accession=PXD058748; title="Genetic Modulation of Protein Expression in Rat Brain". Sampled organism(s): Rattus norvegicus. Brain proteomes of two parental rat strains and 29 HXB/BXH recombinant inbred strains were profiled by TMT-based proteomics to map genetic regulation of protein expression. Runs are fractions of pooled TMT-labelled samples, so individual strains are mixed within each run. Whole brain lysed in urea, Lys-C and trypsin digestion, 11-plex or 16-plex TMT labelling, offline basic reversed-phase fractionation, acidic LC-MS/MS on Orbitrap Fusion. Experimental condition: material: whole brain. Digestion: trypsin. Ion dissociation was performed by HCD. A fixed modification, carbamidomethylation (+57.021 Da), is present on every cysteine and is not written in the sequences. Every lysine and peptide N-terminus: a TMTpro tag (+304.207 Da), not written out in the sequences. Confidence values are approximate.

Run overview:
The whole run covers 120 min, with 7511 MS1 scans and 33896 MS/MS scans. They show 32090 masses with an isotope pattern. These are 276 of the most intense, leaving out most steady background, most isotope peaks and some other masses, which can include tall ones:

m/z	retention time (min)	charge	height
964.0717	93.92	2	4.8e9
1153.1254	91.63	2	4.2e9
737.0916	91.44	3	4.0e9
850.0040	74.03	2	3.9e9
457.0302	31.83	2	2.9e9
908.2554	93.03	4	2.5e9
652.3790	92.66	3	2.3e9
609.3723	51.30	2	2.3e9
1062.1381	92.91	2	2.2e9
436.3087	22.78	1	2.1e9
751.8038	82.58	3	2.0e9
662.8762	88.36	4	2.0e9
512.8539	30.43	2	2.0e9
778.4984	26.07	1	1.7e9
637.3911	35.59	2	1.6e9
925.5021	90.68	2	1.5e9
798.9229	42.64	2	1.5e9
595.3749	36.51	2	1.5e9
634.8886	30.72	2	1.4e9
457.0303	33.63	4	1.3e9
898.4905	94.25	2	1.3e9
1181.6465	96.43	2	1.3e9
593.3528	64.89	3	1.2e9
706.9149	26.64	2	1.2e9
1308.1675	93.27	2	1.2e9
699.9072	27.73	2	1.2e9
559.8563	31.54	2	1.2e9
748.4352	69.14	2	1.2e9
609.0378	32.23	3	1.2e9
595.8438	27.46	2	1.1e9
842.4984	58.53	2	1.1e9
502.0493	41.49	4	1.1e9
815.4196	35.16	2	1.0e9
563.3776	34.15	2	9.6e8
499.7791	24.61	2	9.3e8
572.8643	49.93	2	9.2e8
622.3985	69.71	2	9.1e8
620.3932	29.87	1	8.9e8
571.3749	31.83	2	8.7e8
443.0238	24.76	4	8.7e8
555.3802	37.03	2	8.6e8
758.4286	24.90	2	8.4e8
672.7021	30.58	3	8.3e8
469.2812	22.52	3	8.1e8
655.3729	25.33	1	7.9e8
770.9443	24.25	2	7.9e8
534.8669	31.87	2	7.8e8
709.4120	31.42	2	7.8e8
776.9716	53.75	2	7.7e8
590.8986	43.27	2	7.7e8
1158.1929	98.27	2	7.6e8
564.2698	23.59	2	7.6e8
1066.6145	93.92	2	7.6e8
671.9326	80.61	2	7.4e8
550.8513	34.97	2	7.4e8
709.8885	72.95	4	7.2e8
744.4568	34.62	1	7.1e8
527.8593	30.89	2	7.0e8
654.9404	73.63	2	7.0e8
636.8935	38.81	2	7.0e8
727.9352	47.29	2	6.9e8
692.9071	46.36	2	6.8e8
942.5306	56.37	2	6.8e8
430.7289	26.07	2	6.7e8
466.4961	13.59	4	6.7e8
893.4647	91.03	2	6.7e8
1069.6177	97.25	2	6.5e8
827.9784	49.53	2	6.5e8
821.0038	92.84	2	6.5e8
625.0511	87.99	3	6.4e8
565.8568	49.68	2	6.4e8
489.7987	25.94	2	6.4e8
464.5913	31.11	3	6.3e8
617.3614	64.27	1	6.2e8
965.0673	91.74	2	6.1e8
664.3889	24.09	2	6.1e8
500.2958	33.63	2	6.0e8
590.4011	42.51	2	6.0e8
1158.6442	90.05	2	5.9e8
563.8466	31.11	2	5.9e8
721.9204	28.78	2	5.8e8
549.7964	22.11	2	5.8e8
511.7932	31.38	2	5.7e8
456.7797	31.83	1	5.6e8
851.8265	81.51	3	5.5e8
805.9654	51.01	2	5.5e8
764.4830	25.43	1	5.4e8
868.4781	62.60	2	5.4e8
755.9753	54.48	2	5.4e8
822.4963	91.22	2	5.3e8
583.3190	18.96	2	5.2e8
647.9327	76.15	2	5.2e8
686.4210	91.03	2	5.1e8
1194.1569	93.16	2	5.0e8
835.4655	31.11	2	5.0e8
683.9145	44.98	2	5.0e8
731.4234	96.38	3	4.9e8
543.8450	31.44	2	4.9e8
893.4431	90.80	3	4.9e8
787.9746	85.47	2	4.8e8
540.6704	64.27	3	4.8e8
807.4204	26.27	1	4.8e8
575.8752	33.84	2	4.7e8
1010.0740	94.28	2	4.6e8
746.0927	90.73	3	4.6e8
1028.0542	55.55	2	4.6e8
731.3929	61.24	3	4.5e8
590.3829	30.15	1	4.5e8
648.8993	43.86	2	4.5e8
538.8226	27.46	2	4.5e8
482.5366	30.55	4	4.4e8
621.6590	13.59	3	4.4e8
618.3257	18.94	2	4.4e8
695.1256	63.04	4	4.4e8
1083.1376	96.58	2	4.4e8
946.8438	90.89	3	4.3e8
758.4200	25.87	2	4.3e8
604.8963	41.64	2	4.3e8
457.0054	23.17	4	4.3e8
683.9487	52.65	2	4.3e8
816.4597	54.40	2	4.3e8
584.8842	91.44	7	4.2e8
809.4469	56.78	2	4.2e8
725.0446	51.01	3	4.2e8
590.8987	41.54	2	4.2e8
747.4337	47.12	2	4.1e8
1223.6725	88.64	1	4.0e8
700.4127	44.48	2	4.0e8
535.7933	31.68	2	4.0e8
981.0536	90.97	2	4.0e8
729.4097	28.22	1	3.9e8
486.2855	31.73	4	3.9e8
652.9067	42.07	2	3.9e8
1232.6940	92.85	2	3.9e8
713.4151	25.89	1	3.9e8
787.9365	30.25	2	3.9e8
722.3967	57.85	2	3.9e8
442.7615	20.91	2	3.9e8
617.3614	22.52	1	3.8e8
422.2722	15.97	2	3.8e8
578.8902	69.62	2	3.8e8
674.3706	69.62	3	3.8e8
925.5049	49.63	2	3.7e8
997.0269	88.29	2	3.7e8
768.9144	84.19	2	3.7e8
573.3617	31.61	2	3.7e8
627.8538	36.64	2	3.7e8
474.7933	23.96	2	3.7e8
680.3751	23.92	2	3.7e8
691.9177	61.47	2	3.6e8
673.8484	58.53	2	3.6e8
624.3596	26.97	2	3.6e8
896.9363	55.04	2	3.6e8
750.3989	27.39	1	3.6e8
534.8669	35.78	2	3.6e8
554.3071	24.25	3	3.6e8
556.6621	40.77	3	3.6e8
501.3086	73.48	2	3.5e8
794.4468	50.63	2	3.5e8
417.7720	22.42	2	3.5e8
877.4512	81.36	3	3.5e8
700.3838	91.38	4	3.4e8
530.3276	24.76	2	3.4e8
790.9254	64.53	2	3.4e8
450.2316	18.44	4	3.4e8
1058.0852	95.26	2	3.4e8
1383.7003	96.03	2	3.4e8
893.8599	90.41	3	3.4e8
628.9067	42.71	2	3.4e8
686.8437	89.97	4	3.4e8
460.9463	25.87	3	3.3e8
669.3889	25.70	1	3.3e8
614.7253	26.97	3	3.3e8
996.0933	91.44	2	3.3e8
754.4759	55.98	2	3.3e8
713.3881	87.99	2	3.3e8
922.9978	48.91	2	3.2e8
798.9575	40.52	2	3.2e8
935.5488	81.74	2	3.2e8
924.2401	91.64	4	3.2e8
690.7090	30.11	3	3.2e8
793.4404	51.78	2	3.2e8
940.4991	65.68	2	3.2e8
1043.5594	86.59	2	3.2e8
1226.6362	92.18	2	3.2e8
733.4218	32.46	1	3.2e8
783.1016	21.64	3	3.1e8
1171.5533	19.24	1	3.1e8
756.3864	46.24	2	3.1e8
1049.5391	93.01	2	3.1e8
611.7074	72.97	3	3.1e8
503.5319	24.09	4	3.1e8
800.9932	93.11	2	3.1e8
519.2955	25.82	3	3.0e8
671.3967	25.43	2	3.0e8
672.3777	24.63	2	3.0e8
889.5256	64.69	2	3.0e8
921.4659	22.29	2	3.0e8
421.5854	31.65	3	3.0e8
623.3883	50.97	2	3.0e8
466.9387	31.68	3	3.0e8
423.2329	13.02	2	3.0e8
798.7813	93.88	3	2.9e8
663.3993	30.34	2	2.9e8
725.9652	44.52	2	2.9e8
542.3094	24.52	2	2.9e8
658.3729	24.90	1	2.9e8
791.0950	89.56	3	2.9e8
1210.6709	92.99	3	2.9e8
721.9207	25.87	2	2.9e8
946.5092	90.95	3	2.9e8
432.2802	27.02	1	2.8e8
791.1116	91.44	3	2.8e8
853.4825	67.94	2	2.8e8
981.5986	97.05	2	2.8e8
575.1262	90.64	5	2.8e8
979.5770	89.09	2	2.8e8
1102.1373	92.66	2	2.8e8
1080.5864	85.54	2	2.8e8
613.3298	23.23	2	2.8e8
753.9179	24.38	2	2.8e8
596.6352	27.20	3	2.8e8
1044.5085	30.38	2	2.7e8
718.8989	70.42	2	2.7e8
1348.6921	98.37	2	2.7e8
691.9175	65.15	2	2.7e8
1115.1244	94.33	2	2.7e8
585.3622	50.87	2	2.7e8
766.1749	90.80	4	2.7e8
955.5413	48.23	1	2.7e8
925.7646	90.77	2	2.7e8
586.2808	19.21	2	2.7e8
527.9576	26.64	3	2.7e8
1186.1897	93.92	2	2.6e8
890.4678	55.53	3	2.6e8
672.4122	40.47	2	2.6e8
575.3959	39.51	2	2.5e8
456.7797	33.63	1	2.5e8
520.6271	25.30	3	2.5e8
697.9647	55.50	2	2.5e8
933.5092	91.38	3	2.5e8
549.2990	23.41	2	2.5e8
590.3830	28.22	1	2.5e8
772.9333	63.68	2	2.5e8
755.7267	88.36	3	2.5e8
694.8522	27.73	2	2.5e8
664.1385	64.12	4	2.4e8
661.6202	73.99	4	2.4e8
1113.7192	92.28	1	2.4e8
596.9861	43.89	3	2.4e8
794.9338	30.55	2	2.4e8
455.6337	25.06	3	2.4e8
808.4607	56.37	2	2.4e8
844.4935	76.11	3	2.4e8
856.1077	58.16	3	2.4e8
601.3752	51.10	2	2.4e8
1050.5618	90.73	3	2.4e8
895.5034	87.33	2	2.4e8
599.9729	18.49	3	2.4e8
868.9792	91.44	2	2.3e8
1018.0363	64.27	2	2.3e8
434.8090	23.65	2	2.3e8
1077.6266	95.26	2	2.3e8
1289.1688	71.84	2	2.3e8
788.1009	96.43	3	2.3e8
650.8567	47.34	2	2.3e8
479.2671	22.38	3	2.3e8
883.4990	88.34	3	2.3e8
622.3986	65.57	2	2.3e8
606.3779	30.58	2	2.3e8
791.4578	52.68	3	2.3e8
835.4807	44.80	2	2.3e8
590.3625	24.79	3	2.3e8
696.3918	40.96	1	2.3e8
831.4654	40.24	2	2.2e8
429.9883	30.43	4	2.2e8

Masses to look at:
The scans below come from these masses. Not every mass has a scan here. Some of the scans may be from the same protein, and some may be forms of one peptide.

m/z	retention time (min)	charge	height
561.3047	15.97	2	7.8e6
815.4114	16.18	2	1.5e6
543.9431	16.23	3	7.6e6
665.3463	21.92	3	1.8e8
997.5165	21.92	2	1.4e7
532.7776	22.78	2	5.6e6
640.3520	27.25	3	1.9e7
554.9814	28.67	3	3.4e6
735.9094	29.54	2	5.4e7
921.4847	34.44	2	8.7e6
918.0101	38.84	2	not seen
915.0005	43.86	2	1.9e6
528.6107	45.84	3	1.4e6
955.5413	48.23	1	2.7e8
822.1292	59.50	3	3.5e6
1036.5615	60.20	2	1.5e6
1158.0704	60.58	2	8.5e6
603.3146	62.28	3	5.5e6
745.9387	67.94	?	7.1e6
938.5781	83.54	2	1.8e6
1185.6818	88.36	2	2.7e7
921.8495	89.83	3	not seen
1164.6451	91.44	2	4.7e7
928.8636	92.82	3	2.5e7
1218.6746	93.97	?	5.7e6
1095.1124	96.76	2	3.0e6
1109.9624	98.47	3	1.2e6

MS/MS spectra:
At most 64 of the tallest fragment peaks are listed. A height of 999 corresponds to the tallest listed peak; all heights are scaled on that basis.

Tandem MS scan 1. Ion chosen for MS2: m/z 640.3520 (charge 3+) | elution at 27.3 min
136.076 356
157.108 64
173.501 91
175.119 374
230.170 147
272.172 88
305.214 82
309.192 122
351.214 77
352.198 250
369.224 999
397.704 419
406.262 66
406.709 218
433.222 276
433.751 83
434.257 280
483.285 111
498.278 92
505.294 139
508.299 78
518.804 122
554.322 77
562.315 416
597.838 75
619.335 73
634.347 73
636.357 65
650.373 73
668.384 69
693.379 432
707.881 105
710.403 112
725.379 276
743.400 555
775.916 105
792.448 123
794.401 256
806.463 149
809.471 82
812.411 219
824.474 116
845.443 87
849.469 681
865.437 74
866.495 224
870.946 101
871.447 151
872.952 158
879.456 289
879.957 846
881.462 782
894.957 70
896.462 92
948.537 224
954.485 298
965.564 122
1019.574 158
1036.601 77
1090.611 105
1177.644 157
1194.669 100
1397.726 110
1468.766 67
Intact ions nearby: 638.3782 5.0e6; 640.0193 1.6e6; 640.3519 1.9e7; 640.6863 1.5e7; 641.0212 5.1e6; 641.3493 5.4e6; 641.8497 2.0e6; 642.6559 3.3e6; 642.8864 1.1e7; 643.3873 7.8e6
Peptide call: EAGYSAAVGVGQRPPR
P(correct): 0.99
Labelled peaks: 136.076 Y immonium; 157.108 y1-H2O; 175.119 y1; 272.172 y2; 305.214 intact tag; 351.214 y3-H2O; 352.198 y3-NH3; 369.224 y3; 406.262 a1; 433.751 y8^2; 434.257 b1; 483.285 y9^2; 505.294 b2; 508.299 y4-NH3; 518.804 y10^2; 554.322 y11^2; 562.315 b3; 597.838 y12^2; 634.347 parent-H2O^3; 636.357 y5-NH3; 693.379 y6-NH3; 707.881 y14^2; 710.403 y6; 725.379 b4; 743.400 y15^2; 775.916 b13^2; 792.448 y7-NH3; 794.401 b5-H2O; 809.471 y7; 812.411 b5; 849.469 y8-NH3; 865.437 b6-H2O; 866.495 y8; 948.537 y9-NH3; 954.485 b7; 965.564 y9; 1019.574 y10-NH3; 1036.601 y10; 1090.611 y11-NH3; 1177.644 y12-NH3; 1194.669 y12; 1397.726 y14-NH3; 1468.766 y15-NH3

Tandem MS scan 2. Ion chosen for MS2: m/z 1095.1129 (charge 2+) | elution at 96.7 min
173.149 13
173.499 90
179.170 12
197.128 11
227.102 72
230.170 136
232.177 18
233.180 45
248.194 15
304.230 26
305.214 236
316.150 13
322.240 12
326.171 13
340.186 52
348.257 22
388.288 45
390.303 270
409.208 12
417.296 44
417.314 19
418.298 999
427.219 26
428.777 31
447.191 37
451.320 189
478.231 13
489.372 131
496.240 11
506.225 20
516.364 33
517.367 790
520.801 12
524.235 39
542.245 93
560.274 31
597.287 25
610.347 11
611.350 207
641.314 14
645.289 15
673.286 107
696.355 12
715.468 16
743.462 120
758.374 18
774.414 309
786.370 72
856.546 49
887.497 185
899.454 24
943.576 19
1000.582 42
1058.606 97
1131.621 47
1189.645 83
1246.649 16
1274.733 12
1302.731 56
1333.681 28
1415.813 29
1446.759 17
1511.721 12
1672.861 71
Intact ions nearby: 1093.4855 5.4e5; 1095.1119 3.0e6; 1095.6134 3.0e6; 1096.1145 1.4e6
Peptide call: LVPELSDMIIYCK
P(correct): 0.99
Labelled peaks: 197.128 internal VP; 227.102 internal PE; 305.214 intact tag; 316.150 internal LSD; 326.171 internal VPE; 340.186 internal PEL; 390.303 a1; 418.298 b1; 427.219 internal PELS; 447.191 internal LSDM; 451.320 y1; 489.372 a2; 517.367 b2; 542.245 internal PELSD; 611.350 y2; 673.286 internal PELSDM; 715.468 a4; 743.462 b4; 774.414 y3; 856.546 b5; 887.497 y4; 943.576 b6; 1000.582 y5; 1058.606 b7; 1131.621 y6; 1189.645 b8; 1246.649 y7; 1274.733 a9; 1302.731 b9; 1333.681 y8; 1415.813 b10; 1446.759 y9; 1672.861 y11

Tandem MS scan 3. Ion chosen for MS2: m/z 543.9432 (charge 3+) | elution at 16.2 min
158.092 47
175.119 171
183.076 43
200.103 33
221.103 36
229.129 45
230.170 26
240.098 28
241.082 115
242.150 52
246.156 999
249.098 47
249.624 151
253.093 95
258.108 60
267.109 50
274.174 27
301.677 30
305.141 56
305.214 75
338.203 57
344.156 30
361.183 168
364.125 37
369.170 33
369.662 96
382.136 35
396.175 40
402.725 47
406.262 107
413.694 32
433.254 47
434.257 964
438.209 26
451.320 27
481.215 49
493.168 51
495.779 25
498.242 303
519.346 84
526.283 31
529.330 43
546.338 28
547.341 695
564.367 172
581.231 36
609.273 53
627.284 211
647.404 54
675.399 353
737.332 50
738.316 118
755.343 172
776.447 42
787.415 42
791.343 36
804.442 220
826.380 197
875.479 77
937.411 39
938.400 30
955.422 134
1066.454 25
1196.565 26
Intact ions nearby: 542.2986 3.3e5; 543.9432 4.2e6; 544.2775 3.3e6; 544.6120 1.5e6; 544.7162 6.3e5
Peptide call: ELQEAQEHDAR
P(correct): 0.99
Labelled peaks: 158.092 y1-NH3; 175.119 y1; 200.103 internal AQ; 229.129 y2-NH3; 240.098 internal QE-H2O; 242.150 internal LQ; 246.156 y2; 249.098 internal EH-H2O; 249.624 y4^2; 253.093 internal HD; 258.108 internal QE; 267.109 internal EH; 305.141 y5-H2O^2; 305.214 intact tag; 344.156 y3-NH3; 361.183 y3; 364.125 internal EHD-H2O; 369.170 y6-H2O^2; 369.662 y6-NH3^2; 382.136 internal EHD; 406.262 a1; 413.694 y7^2; 434.257 b1; 481.215 y4-NH3; 498.242 y4; 519.346 a2; 529.330 b2-H2O; 547.341 b2; 609.273 y5-H2O; 627.284 y5; 647.404 a3; 675.399 b3; 737.332 y6-H2O; 738.316 y6-NH3; 755.343 y6; 776.447 a4; 787.415 b4-NH3; 804.442 b4; 826.380 y7; 875.479 b5; 937.411 y8-H2O; 938.400 y8-NH3; 955.422 y8; 1066.454 y9-NH3; 1196.565 y10

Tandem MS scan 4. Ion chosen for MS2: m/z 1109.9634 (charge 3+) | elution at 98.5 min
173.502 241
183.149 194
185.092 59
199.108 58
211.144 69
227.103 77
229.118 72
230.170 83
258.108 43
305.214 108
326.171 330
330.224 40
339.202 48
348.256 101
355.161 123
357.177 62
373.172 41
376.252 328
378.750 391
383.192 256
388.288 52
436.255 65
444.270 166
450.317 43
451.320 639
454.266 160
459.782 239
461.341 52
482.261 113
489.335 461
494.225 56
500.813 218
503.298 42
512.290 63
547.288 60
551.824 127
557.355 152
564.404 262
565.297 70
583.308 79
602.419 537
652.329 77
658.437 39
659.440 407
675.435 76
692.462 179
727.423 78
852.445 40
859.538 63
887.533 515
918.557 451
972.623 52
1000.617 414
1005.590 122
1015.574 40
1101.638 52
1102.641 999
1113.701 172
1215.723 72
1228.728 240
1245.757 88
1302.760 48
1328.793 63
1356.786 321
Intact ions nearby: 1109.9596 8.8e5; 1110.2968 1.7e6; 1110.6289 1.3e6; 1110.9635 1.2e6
Peptide call: AILGPMLLDQPLDGVTSSLPSPEQLK
P(correct): 0.99
Labelled peaks: 183.149 internal PL-CO; 185.092 internal PS; 199.108 internal PE-CO; 211.144 internal PL; 227.103 internal PE; 229.118 internal LD; 258.108 internal EQ; 305.214 intact tag; 326.171 internal PLD; 339.202 internal QPL; 348.256 a1; 355.161 internal PEQ; 357.177 internal LDQ; 373.172 internal DGVT; 376.252 b1; 383.192 internal PLDG; 451.320 y1; 459.782 y5^2; 461.341 a2; 482.261 internal PLDGV; 489.335 b2; 503.298 y6^2; 551.824 y7^2; 564.404 y2; 583.308 internal PLDGVT; 602.419 b3; 652.329 internal PSPEQL; 659.440 b4; 675.435 y3-NH3; 692.462 y3; 859.538 a6; 887.533 b6; 918.557 y5; 972.623 a7; 1000.617 b7; 1005.590 y6; 1102.641 y7; 1113.701 b8; 1215.723 y8; 1228.728 b9; 1302.760 y9; 1328.793 a10; 1356.786 b10

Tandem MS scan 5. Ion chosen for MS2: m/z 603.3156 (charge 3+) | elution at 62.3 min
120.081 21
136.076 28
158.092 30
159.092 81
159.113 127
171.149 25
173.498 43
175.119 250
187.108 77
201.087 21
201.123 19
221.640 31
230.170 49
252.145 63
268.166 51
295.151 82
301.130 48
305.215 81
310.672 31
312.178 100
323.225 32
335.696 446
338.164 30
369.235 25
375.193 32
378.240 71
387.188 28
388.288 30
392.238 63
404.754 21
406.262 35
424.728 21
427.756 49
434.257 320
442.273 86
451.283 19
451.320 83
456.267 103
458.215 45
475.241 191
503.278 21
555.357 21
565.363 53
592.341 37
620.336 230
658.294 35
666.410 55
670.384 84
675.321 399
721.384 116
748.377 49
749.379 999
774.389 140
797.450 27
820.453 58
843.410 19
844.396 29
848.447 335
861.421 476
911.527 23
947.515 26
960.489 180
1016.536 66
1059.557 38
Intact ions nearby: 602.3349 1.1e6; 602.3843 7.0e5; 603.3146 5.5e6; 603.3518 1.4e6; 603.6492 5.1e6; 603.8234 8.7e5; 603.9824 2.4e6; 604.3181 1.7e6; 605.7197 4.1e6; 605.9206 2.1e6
Peptide call: EWEVVSVAEYHR
P(correct): 0.99
Labelled peaks: 136.076 Y immonium; 158.092 y1-NH3; 159.092 W immonium; 159.113 internal VS-CO; 175.119 y1; 187.108 internal VS; 201.087 internal AE; 295.151 y2-NH3; 301.130 internal YH; 305.215 intact tag; 312.178 y2; 338.164 y5^2; 387.188 internal SVAE; 406.262 a1; 434.257 b1; 458.215 y3-NH3; 475.241 y3; 592.341 a2; 620.336 b2; 658.294 y5-NH3; 675.321 y5; 721.384 a3; 749.379 b3; 774.389 y6; 820.453 a4; 843.410 y7-H2O; 844.396 y7-NH3; 848.447 b4; 861.421 y7; 947.515 b5; 960.489 y8; 1016.536 b6-H2O; 1059.557 y9

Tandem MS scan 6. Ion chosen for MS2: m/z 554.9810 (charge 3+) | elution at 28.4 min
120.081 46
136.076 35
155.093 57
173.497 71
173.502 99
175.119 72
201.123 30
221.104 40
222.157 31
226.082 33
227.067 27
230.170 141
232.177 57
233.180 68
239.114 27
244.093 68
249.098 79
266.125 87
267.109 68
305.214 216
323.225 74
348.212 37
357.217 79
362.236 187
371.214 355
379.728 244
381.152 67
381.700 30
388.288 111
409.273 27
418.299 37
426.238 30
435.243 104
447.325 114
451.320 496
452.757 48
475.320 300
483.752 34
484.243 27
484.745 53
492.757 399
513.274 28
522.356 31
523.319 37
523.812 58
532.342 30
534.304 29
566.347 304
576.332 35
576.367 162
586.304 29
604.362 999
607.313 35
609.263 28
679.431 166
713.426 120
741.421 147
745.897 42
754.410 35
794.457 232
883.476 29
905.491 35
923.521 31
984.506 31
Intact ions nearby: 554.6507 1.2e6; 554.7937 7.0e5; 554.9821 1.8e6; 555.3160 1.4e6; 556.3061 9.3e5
Peptide call: GLEHQDLDK
P(correct): 0.99
Labelled peaks: 239.114 internal EH-CO; 244.093 internal QD; 249.098 internal EH-H2O; 266.125 internal HQ; 267.109 internal EH; 305.214 intact tag; 362.236 b1; 371.214 b4^2; 381.152 internal HQD; 426.238 b5-H2O^2; 435.243 b5^2; 447.325 a2; 451.320 y1; 452.757 y5-H2O^2; 475.320 b2; 483.752 b6-H2O^2; 484.243 b6-NH3^2; 492.757 b6^2; 566.347 y2; 576.367 a3; 586.304 y7-NH3^2; 604.362 b3; 679.431 y3; 713.426 a4; 741.421 b4; 794.457 y4; 905.491 y5-NH3; 984.506 b6

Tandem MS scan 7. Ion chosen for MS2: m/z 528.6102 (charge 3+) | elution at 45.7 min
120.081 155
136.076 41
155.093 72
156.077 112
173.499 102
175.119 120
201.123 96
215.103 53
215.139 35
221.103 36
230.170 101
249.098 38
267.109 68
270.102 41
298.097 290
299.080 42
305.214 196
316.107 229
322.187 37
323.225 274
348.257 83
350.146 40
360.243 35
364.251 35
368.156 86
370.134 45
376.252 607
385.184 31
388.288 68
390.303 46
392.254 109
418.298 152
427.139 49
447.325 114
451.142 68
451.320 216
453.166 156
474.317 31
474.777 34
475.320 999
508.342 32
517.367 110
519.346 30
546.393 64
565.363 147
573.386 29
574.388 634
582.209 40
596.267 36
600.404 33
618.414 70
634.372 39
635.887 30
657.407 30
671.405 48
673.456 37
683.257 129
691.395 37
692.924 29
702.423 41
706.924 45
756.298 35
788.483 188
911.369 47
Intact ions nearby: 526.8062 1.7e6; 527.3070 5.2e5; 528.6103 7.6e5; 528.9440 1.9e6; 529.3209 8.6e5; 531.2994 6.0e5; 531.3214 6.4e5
Peptide call: AVVVDITEHCH
P(correct): 0.99
Labelled peaks: 156.077 y1; 215.103 internal VD; 215.139 internal IT; 249.098 internal EH-H2O; 267.109 internal EH; 298.097 y2-H2O; 305.214 intact tag; 316.107 y2; 348.257 a1; 350.146 internal TEH-H2O; 368.156 internal TEH; 376.252 b1; 427.139 internal EHC; 447.325 a2; 453.166 y3; 475.320 b2; 546.393 a3; 574.388 b3; 582.209 y4; 673.456 b4; 683.257 y5; 788.483 b5; 911.369 y7

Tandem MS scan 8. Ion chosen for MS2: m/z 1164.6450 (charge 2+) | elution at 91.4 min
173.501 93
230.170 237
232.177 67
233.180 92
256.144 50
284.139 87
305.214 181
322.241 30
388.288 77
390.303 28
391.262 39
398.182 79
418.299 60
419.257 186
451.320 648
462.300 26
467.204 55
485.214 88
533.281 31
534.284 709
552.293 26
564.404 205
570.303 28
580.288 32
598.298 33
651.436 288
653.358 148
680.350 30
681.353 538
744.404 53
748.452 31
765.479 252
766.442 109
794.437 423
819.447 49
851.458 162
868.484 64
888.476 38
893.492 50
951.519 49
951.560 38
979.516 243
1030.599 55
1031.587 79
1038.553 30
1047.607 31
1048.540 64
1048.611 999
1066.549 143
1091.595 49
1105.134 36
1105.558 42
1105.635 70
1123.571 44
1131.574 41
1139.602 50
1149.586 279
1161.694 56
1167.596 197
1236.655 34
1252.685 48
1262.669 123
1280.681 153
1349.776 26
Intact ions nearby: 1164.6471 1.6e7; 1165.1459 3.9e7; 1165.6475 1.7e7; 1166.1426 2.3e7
Peptide call: NDFIGQSTIPWNSLK
P(correct): 0.99
Labelled peaks: 256.144 internal PW-CO; 284.139 internal PW; 305.214 intact tag; 391.262 a1; 398.182 internal PWN; 419.257 b1; 451.320 y1; 485.214 internal PWNS; 534.284 b2; 564.404 y2; 598.298 internal PWNSL; 651.436 y3; 653.358 a3; 681.353 b3; 748.452 y4-NH3; 765.479 y4; 766.442 a4; 794.437 b4; 851.458 b5; 951.519 a6; 951.560 y5; 979.516 b6; 1030.599 y6-H2O; 1031.587 y6-NH3; 1038.553 a7; 1048.540 b7-H2O; 1048.611 y6; 1066.549 b7; 1139.602 a8; 1149.586 b8-H2O; 1161.694 y7; 1167.596 b8; 1252.685 a9; 1262.669 b9-H2O; 1280.681 b9; 1349.776 y9

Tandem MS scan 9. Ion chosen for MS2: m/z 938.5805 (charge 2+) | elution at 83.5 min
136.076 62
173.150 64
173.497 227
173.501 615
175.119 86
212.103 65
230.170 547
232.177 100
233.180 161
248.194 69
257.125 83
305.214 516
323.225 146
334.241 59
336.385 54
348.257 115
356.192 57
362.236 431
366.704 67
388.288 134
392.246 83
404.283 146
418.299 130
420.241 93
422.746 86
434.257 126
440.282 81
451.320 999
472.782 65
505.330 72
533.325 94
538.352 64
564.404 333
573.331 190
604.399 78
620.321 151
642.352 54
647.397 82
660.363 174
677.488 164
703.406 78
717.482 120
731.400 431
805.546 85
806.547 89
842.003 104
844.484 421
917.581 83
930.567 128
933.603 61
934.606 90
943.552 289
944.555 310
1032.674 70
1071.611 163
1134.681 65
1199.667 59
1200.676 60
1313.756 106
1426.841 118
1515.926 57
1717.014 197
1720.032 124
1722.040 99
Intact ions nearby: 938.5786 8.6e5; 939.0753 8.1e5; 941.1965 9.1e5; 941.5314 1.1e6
Peptide call: GPNSALVQQLIK
P(correct): 0.99
Labelled peaks: 305.214 intact tag; 334.241 a1; 356.192 internal VQQ; 362.236 b1; 451.320 y1; 564.404 y2; 573.331 b3; 642.352 b4-H2O; 660.363 b4; 677.488 y3; 703.406 a5; 731.400 b5; 805.546 y4; 844.484 b6; 933.603 y5; 943.552 b7; 944.555 b7+i; 1032.674 y6; 1071.611 b8; 1199.667 b9; 1200.676 b9+i

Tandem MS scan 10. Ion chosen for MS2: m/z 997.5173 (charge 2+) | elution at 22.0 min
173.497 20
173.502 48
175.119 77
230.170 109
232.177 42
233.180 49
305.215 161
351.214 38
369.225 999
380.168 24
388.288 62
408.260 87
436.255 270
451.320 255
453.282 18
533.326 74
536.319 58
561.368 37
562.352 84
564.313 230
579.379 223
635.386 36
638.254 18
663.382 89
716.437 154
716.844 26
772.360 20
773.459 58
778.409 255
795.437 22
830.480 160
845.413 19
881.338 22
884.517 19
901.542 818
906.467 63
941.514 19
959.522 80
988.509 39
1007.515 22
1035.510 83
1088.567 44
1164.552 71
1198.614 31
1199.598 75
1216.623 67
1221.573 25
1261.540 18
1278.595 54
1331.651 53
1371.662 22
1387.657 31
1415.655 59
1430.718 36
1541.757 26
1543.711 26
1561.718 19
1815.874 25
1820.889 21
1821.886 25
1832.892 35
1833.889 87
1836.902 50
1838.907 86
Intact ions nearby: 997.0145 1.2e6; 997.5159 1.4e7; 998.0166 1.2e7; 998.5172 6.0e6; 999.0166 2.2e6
Peptide call: MQVDQEEGGHQK
P(correct): 0.99
Labelled peaks: 305.215 intact tag; 380.168 internal GGHQ; 408.260 a1; 436.255 b1; 451.320 y1; 536.319 a2; 561.368 y2-H2O; 562.352 y2-NH3; 564.313 b2; 579.379 y2; 635.386 a3; 663.382 b3; 716.437 y3; 772.360 b11^2; 773.459 y4; 778.409 b4; 830.480 y5; 906.467 b5; 941.514 y6-H2O; 959.522 y6; 988.509 parent-H2O^2; 1007.515 a6; 1035.510 b6; 1088.567 y7; 1164.552 b7; 1198.614 y8-H2O; 1199.598 y8-NH3; 1216.623 y8; 1221.573 b8; 1278.595 b9; 1331.651 y9; 1387.657 a10; 1415.655 b10; 1430.718 y10; 1541.757 y11-NH3; 1543.711 b11

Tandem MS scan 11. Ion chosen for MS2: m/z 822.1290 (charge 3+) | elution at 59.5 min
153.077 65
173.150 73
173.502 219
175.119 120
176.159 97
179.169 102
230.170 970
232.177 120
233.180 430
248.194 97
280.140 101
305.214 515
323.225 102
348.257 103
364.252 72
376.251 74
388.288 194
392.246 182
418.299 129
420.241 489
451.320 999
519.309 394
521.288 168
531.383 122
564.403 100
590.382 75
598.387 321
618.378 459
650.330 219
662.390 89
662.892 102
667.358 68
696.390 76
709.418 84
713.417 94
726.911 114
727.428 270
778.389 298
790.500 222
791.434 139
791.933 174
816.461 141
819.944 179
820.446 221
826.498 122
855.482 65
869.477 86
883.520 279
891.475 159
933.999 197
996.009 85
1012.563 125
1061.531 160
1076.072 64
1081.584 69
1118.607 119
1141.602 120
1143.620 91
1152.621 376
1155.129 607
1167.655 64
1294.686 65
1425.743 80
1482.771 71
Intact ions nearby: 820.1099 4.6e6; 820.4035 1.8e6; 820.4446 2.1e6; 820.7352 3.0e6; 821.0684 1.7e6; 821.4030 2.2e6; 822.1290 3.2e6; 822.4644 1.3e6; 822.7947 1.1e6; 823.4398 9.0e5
Peptide call: SEEQLKEEGVEFK
P(correct): 0.99
Labelled peaks: 305.214 intact tag; 364.252 a1; 392.246 b1; 451.320 y1; 521.288 b2; 598.387 y2; 650.330 b3; 662.390 b6^2; 662.892 b6^2+i; 709.418 y3-H2O; 726.911 b7^2; 727.428 y3; 778.389 b4; 791.434 b8^2; 791.933 b8^2+i; 816.461 parent-NH3^3; 819.944 b9^2; 820.446 b9^2+i; 826.498 y4; 869.477 b10^2; 883.520 y5; 891.475 b5; 933.999 b11^2; 1012.563 y6; 1141.602 y7

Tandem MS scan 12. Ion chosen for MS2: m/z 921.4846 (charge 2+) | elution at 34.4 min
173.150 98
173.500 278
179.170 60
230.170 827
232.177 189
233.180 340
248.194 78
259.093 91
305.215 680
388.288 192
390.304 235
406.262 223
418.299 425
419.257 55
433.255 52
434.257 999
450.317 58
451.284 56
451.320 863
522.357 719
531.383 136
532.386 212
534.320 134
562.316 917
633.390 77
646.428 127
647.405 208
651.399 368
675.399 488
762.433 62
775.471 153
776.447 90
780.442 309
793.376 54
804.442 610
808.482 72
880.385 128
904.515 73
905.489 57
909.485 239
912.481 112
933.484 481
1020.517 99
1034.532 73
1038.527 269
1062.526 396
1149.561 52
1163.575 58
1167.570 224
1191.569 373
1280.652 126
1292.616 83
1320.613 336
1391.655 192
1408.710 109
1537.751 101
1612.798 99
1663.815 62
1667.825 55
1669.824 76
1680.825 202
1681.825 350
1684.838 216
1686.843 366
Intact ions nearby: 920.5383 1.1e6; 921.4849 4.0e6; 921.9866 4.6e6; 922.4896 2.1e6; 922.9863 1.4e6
Peptide call: EQLEEEEEAK
P(correct): 0.99
Labelled peaks: 259.093 internal EE; 305.215 intact tag; 406.262 a1; 434.257 b1; 451.320 y1; 522.357 y2; 534.320 a2; 562.316 b2; 633.390 y3-H2O; 647.405 a3; 651.399 y3; 675.399 b3; 762.433 y4-H2O; 776.447 a4; 780.442 y4; 804.442 b4; 905.489 a5; 909.485 y5; 912.481 parent-H2O^2; 933.484 b5; 1020.517 y6-H2O; 1034.532 a6; 1038.527 y6; 1062.526 b6; 1149.561 y7-H2O; 1163.575 a7; 1167.570 y7; 1191.569 b7; 1280.652 y8; 1292.616 a8; 1320.613 b8; 1391.655 b9; 1408.710 y9

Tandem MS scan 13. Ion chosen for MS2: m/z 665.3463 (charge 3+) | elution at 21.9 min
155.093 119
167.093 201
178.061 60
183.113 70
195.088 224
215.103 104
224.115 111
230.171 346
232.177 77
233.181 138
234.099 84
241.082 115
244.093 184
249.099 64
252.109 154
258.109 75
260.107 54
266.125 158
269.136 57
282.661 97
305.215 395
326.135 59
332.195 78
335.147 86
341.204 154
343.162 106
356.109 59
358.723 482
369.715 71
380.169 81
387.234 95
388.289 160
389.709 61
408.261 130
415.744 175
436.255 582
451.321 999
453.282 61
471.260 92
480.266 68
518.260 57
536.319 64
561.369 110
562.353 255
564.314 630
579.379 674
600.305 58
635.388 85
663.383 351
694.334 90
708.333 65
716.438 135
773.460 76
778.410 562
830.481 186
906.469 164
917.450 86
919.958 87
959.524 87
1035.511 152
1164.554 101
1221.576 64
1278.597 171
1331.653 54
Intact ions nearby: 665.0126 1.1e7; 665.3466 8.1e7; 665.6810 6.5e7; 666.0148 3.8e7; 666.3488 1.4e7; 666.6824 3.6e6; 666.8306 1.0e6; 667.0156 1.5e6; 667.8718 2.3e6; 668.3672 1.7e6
Same neutral mass as scan 10, in a different charge state and at about the same time. Recurring here: scan 10's b9, y1, y2, y3, y4, y5, y6 and y9.
Peptide call: MQVDQEEGGHQK
P(correct): 0.99
Labelled peaks: 167.093 internal GH-CO; 195.088 internal GH; 215.103 internal VD; 244.093 internal DQ; 252.109 internal GGH; 258.109 internal QE; 266.125 internal HQ; 305.215 intact tag; 343.162 internal QVD; 358.723 y3^2; 380.169 internal GGHQ; 387.234 y4^2; 408.261 a1; 415.744 y5^2; 436.255 b1; 451.321 y1; 471.260 y6-H2O^2; 480.266 y6^2; 536.319 a2; 561.369 y2-H2O; 562.353 y2-NH3; 564.314 b2; 579.379 y2; 600.305 y8-NH3^2; 635.388 a3; 663.383 b3; 708.333 b10^2; 716.438 y3; 773.460 y4; 778.410 b4; 830.481 y5; 906.469 b5; 959.524 y6; 1035.511 b6; 1164.554 b7; 1221.576 b8; 1278.597 b9; 1331.653 y9

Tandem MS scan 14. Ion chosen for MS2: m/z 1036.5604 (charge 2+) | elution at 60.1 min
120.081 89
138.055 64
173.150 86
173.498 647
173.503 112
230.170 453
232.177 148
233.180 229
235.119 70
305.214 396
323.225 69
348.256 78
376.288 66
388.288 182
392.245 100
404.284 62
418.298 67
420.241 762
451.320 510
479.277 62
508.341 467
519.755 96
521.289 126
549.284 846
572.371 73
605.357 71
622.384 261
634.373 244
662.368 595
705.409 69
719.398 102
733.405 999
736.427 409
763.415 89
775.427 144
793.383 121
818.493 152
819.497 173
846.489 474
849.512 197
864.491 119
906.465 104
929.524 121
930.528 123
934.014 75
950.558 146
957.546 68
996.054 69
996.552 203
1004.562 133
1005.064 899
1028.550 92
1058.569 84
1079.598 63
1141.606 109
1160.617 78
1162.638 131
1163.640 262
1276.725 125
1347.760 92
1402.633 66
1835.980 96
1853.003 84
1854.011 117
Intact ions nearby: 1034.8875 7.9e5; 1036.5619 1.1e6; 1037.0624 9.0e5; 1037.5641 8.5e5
Peptide call: DEIAIM[Oxidation]ETINNGK
P(correct): 0.99
Labelled peaks: 305.214 intact tag; 392.245 a1; 420.241 b1; 451.320 y1; 508.341 y2; 521.289 a2; 549.284 b2; 605.357 y3-NH3; 622.384 y3; 634.373 a3; 662.368 b3; 705.409 a4; 719.398 y4-NH3; 733.405 b4; 736.427 y4; 818.493 a5; 846.489 b5; 849.512 y5; 929.524 b6-CH4SO; 930.528 b6-CH4SO+i; 950.558 y6; 1004.562 parent-CH4SO^2; 1058.569 b7-CH4SO; 1079.598 y7; 1162.638 y8-CH4SO

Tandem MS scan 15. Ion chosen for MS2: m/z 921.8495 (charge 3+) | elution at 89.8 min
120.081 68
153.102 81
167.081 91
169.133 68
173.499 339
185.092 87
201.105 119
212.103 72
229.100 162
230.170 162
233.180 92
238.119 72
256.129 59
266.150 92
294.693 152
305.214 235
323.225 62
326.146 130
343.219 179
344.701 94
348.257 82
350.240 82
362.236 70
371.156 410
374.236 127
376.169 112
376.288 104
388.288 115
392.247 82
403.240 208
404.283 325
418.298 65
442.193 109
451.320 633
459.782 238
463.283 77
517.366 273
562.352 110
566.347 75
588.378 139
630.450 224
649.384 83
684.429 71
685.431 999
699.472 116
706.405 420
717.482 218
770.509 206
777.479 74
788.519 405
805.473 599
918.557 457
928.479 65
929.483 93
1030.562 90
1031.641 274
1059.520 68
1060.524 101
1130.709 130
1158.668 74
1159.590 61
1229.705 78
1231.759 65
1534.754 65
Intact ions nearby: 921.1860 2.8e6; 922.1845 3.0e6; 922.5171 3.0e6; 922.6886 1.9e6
Peptide call: GTVSGVLLVTPNNIM[Oxidation]FDPHK
P(correct): 0.99
Labelled peaks: 120.081 F immonium; 212.103 internal PN; 294.693 y2^2; 305.214 intact tag; 326.146 internal PNN; 343.219 y3^2; 362.236 b1; 451.320 y1; 463.283 b2; 562.352 b3; 588.378 y2; 649.384 b4; 685.431 y3; 706.405 b5; 777.479 a6; 805.473 b6; 918.557 b7; 1030.562 y6-CH4SO; 1031.641 b8; 1130.709 b9; 1231.759 b10

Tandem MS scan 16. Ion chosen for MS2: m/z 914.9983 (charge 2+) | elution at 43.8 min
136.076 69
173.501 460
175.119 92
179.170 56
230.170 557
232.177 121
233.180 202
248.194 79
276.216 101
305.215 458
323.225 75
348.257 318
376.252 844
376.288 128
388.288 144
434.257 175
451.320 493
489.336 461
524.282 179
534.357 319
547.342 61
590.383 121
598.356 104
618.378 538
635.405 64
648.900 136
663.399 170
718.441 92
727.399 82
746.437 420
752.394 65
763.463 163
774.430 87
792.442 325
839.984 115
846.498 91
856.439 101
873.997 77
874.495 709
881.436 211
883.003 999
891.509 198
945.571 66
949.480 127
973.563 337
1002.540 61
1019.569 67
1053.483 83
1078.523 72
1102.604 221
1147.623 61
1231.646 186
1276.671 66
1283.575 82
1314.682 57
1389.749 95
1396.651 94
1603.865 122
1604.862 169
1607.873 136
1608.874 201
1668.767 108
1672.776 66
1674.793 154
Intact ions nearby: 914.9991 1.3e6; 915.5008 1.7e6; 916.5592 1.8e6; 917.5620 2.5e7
Peptide call: ALEQQVEEM[Oxidation]K
P(correct): 0.99
Labelled peaks: 305.215 intact tag; 348.257 a1; 376.252 b1; 451.320 y1; 489.336 b2; 534.357 y2-CH4SO; 590.383 a3; 598.356 y2; 618.378 b3; 663.399 y3-CH4SO; 718.441 a4; 727.399 y3; 746.437 b4; 792.442 y4-CH4SO; 846.498 a5; 856.439 y4; 874.495 b5; 883.003 parent-CH4SO^2; 891.509 y5-CH4SO; 945.571 a6; 973.563 b6; 1019.569 y6-CH4SO; 1102.604 b7; 1147.623 y7-CH4SO; 1231.646 b8; 1276.671 y8-CH4SO; 1314.682 b9-CH4SO; 1389.749 y9-CH4SO

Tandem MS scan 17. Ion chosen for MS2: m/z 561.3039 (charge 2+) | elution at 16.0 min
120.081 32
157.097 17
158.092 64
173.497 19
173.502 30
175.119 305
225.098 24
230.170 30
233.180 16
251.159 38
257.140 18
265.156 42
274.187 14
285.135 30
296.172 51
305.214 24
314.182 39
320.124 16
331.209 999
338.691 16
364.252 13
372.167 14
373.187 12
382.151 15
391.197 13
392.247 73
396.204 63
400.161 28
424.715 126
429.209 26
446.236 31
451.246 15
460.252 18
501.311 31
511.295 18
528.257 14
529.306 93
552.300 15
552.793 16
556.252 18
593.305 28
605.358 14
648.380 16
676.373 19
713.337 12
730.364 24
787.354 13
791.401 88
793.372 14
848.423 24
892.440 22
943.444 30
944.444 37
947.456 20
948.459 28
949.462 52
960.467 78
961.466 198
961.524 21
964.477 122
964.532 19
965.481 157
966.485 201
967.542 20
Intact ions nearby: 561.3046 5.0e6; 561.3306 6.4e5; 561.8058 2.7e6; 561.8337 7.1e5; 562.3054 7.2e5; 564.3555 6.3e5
Peptide call: SHFDGVR
P(correct): 0.99
Labelled peaks: 120.081 F immonium; 157.097 internal GV; 158.092 y1-NH3; 175.119 y1; 257.140 internal HF-CO; 274.187 y2; 285.135 internal HF; 305.214 intact tag; 314.182 y3-NH3; 320.124 internal FDG; 331.209 y3; 364.252 a1; 392.247 b1; 396.204 b4^2; 400.161 internal HFD; 424.715 b5^2; 429.209 y4-NH3; 446.236 y4; 501.311 a2; 511.295 b2-H2O; 529.306 b2; 552.300 parent-H2O^2; 552.793 parent-NH3^2; 593.305 y5; 648.380 a3; 676.373 b3; 713.337 y6-NH3; 730.364 y6; 791.401 b4; 848.423 b5

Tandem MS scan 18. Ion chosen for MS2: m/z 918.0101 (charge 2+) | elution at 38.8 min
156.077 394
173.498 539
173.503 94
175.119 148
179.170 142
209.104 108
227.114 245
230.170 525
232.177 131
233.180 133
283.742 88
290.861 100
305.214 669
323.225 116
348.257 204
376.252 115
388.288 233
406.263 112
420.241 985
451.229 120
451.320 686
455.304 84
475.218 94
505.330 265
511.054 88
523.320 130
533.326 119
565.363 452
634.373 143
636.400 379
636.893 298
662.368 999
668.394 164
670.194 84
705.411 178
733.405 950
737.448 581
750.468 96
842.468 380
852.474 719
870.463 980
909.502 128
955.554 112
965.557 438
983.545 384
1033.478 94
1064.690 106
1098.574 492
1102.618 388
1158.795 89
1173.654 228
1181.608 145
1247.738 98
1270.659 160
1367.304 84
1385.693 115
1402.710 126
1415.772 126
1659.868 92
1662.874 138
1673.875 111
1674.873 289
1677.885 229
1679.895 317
Peptide call: DLEAHIDTANK
P(correct): 0.99
Labelled peaks: 209.104 internal AH; 305.214 intact tag; 420.241 b1; 451.229 internal LEAH; 451.320 y1; 505.330 a2; 533.326 b2; 565.363 y2; 634.373 a3; 636.400 y3; 662.368 b3; 705.411 a4; 733.405 b4; 737.448 y4; 842.468 a5; 852.474 y5; 870.463 b5; 909.502 parent-NH3^2; 955.554 a6; 965.557 y6; 983.545 b6; 1098.574 b7; 1102.618 y7; 1173.654 y8; 1181.608 b8-H2O; 1270.659 b9; 1415.772 y10

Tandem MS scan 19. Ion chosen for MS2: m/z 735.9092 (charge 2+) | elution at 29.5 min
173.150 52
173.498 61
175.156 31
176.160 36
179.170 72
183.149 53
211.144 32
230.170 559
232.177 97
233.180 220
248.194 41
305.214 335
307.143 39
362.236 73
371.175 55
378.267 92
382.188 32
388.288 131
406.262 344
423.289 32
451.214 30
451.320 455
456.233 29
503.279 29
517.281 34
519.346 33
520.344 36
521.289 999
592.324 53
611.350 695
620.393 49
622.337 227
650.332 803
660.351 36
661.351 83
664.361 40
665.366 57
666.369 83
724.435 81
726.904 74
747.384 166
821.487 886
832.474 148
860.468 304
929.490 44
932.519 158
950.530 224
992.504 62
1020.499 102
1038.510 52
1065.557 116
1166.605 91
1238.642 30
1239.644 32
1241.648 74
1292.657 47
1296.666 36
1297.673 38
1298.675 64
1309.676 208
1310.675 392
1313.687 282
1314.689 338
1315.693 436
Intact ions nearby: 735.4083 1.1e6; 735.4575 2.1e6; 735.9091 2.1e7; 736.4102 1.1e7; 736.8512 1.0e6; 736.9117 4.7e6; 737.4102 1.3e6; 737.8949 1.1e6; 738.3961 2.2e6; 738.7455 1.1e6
Peptide call: TDEPICK
P(correct): 0.99
Labelled peaks: 183.149 internal PI-CO; 211.144 internal PI; 305.214 intact tag; 371.175 internal PIC; 378.267 a1; 406.262 b1; 451.320 y1; 503.279 b2-H2O; 521.289 b2; 611.350 y2; 622.337 a3; 650.332 b3; 724.435 y3; 726.904 parent-H2O^2; 747.384 b4; 821.487 y4; 832.474 a5; 860.468 b5; 932.519 y5-H2O; 950.530 y5; 992.504 a6; 1020.499 b6; 1065.557 y6

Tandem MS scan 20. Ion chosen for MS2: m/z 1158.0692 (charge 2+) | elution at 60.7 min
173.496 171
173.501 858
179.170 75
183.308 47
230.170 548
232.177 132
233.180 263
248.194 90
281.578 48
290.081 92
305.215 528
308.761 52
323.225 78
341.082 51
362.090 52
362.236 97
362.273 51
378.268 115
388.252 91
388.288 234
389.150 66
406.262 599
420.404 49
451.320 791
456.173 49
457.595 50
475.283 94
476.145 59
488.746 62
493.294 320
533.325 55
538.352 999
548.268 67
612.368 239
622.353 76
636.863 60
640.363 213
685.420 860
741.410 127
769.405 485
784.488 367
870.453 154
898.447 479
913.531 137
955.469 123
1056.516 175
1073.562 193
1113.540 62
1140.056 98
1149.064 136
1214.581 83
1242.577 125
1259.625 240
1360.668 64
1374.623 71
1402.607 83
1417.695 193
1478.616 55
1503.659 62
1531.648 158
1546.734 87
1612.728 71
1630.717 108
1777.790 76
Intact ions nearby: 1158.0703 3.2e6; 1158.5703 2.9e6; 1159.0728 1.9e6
Peptide call: TSFEEGTGECEVFSK
P(correct): 0.99
Labelled peaks: 290.081 internal EC; 305.215 intact tag; 378.268 a1; 389.150 internal CEV; 406.262 b1; 451.320 y1; 475.283 b2-H2O; 476.145 internal GECE; 493.294 b2; 538.352 y2; 612.368 a3; 622.353 b3-H2O; 640.363 b3; 685.420 y3; 741.410 a4; 769.405 b4; 784.488 y4; 870.453 a5; 898.447 b5; 913.531 y5; 955.469 b6; 1056.516 b7; 1073.562 y6; 1113.540 b8; 1149.064 parent-H2O^2; 1214.581 a9; 1242.577 b9; 1259.625 y8; 1360.668 y9; 1374.623 a10; 1402.607 b10; 1417.695 y10; 1503.659 a11; 1531.648 b11; 1546.734 y11; 1630.717 b12; 1777.790 b13

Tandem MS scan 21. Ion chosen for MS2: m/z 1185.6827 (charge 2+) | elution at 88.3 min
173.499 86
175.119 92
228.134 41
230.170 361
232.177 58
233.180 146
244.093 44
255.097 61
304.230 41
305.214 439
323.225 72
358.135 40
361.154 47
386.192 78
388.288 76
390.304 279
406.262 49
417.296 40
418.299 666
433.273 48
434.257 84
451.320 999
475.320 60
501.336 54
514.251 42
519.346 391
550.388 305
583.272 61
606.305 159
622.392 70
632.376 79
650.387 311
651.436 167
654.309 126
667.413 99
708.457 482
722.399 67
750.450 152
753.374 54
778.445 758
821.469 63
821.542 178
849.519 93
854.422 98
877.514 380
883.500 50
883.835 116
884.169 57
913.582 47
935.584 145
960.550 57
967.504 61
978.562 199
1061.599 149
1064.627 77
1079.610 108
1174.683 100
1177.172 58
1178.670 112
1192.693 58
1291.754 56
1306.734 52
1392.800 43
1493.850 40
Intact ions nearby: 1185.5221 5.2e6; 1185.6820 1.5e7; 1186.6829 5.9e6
Peptide call: LTMQVTTLNENLGTVK
P(correct): 0.99
Labelled peaks: 228.134 internal QV; 244.093 internal NE; 305.214 intact tag; 358.135 internal NEN; 361.154 internal TMQ; 390.304 a1; 418.299 b1; 451.320 y1; 501.336 b2-H2O; 519.346 b2; 550.388 y2; 622.392 a3; 632.376 b3-H2O; 650.387 b3; 651.436 y3; 708.457 y4; 750.450 a4; 778.445 b4; 821.542 y5; 849.519 a5; 877.514 b5; 935.584 y6; 960.550 b6-H2O; 978.562 b6; 1061.599 b7-H2O; 1064.627 y7; 1079.610 b7; 1174.683 b8-H2O; 1177.172 parent-NH3^2; 1178.670 y8; 1192.693 b8; 1291.754 y9; 1306.734 b9; 1392.800 y10; 1493.850 y11

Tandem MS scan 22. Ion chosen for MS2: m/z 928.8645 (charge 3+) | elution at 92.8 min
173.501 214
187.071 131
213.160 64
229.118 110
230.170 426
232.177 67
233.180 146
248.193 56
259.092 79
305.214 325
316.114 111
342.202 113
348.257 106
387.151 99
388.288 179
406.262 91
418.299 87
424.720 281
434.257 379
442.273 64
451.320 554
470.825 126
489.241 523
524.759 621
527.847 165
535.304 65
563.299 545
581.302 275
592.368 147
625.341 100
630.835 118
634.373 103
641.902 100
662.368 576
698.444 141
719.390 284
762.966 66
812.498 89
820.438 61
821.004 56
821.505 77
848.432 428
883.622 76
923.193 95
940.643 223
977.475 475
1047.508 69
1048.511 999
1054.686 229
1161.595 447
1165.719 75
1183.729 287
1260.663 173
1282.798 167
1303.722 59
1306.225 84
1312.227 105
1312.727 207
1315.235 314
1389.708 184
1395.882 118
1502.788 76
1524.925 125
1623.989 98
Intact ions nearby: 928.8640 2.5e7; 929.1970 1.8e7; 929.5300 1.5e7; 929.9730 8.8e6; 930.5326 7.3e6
Peptide call: EEVGEEAIVELVENGKK
P(correct): 0.99
Labelled peaks: 187.071 internal GE; 213.160 internal IV; 229.118 internal EV; 259.092 internal EE; 305.214 intact tag; 316.114 internal GEE; 342.202 internal IVE; 387.151 internal GEEA; 406.262 a1; 434.257 b1; 451.320 y1; 470.825 y3^2; 527.847 y4^2; 535.304 a2; 563.299 b2; 592.368 y5^2; 634.373 a3; 641.902 y6^2; 662.368 b3; 698.444 y7^2; 719.390 b4; 762.966 y8^2; 812.498 y9^2; 820.438 a5; 848.432 b5; 883.622 y2; 923.193 parent-NH3^3; 940.643 y3; 977.475 b6; 1048.511 b7; 1054.686 y4; 1161.595 b8; 1165.719 y5-H2O; 1183.729 y5; 1260.663 b9; 1282.798 y6; 1389.708 b10; 1395.882 y7; 1502.788 b11; 1524.925 y8; 1623.989 y9

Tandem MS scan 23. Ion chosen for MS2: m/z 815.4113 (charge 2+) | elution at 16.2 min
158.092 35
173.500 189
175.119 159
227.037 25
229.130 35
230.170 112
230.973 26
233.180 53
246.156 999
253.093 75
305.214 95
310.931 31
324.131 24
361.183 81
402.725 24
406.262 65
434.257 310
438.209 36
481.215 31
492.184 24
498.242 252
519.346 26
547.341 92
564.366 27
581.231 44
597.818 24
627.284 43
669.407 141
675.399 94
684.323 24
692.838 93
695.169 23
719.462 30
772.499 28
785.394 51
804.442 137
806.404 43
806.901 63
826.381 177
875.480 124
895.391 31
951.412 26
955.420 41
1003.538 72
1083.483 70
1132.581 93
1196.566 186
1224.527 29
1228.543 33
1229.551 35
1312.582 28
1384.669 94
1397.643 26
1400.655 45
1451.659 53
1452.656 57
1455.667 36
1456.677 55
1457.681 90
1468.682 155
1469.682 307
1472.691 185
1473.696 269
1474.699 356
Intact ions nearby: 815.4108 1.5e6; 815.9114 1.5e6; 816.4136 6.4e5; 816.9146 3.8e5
The same neutral mass as scan 3, in a different charge state and at about the same time. Shared peaks include that scan's y1, y2, y3, y4, y5, y7, y8 and y10.
Peptide call: ELQEAQEHDAR
P(correct): 0.99
Labelled peaks: 158.092 y1-NH3; 175.119 y1; 229.130 y2-NH3; 246.156 y2; 253.093 internal HD; 305.214 intact tag; 324.131 internal HDA; 361.183 y3; 406.262 a1; 434.257 b1; 481.215 y4-NH3; 498.242 y4; 519.346 a2; 547.341 b2; 627.284 y5; 675.399 b3; 684.323 b9-NH3^2; 692.838 b9^2; 804.442 b4; 806.404 parent-H2O^2; 806.901 parent-NH3^2; 826.381 y7; 875.480 b5; 955.420 y8; 1003.538 b6; 1083.483 y9; 1132.581 b7; 1196.566 y10; 1384.669 b9

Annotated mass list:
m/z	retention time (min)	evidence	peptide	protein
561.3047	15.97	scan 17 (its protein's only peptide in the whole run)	SHFDGVR	Strn3 (rests on one peptide)
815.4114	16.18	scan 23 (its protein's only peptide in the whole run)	ELQEAQEHDAR	Ptpn23 (rests on one peptide)
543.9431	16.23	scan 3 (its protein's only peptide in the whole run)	ELQEAQEHDAR	Ptpn23 (rests on one peptide)
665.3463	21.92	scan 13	MQVDQEEGGHQK	Hspa4l
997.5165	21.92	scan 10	MQVDQEEGGHQK	Hspa4l
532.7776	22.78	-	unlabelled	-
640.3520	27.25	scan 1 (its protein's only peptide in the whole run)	EAGYSAAVGVGQRPPR	Iqsec2 (rests on one peptide)
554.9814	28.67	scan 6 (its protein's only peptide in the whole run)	GLEHQDLDK	Cep97 (rests on one peptide)
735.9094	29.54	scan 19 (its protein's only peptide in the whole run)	TDEPICK	Pnpla8 (rests on one peptide)
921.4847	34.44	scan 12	EQLEEEEEAK	a variant or close relative of Myh9
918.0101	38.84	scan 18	DLEAHIDTANK	Myh9
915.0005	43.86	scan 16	ALEQQVEEM[Oxidation]K	Myh9
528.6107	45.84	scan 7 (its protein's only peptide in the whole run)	AVVVDITEHCH	Slc31a1 (rests on one peptide)
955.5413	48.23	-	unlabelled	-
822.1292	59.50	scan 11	SEEQLKEEGVEFK	Dld
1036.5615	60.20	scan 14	DEIAIM[Oxidation]ETINNGK	Aldh9a1
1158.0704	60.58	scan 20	TSFEEGTGECEVFSK	Hspa4l
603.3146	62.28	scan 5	EWEVVSVAEYHR	Oxr1
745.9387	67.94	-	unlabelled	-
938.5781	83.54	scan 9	GPNSALVQQLIK	Ppp6r3
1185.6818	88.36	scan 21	LTMQVTTLNENLGTVK	Eea1
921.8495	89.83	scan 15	GTVSGVLLVTPNNIM[Oxidation]FDPHK	Oxr1
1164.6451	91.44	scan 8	NDFIGQSTIPWNSLK	Plcd1
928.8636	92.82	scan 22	EEVGEEAIVELVENGKK	Myh9
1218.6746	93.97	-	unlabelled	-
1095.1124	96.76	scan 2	LVPELSDMIIYCK	Plcd1
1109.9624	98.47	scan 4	AILGPMLLDQPLDGVTSSLPSPEQLK	a variant or close relative of Plcd1

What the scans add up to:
- Scans 2, 4 and 8: 3 peptides of 1-phosphatidylinositol 4,5-bisphosphate phosphodiesterase delta-1 (Plcd1, P10688) or of its close relatives.
- Scans 5 and 15: 2 peptides of Oxidation resistance protein 1 (Oxr1, A0A8I6A1T7). These scans cover residues 243-262 and 666-677 of its 889 residues.
- Scans 10, 13 and 20: 2 peptides of Heat shock 70 kDa protein 4L (Hspa4l, F7F2F3). These scans cover residues 587-601 and 707-718 of its 1017 residues.
- Scans 12, 16, 18 and 22: 4 peptides of Myosin-9 (Myh9, Q62812) or of its close relatives.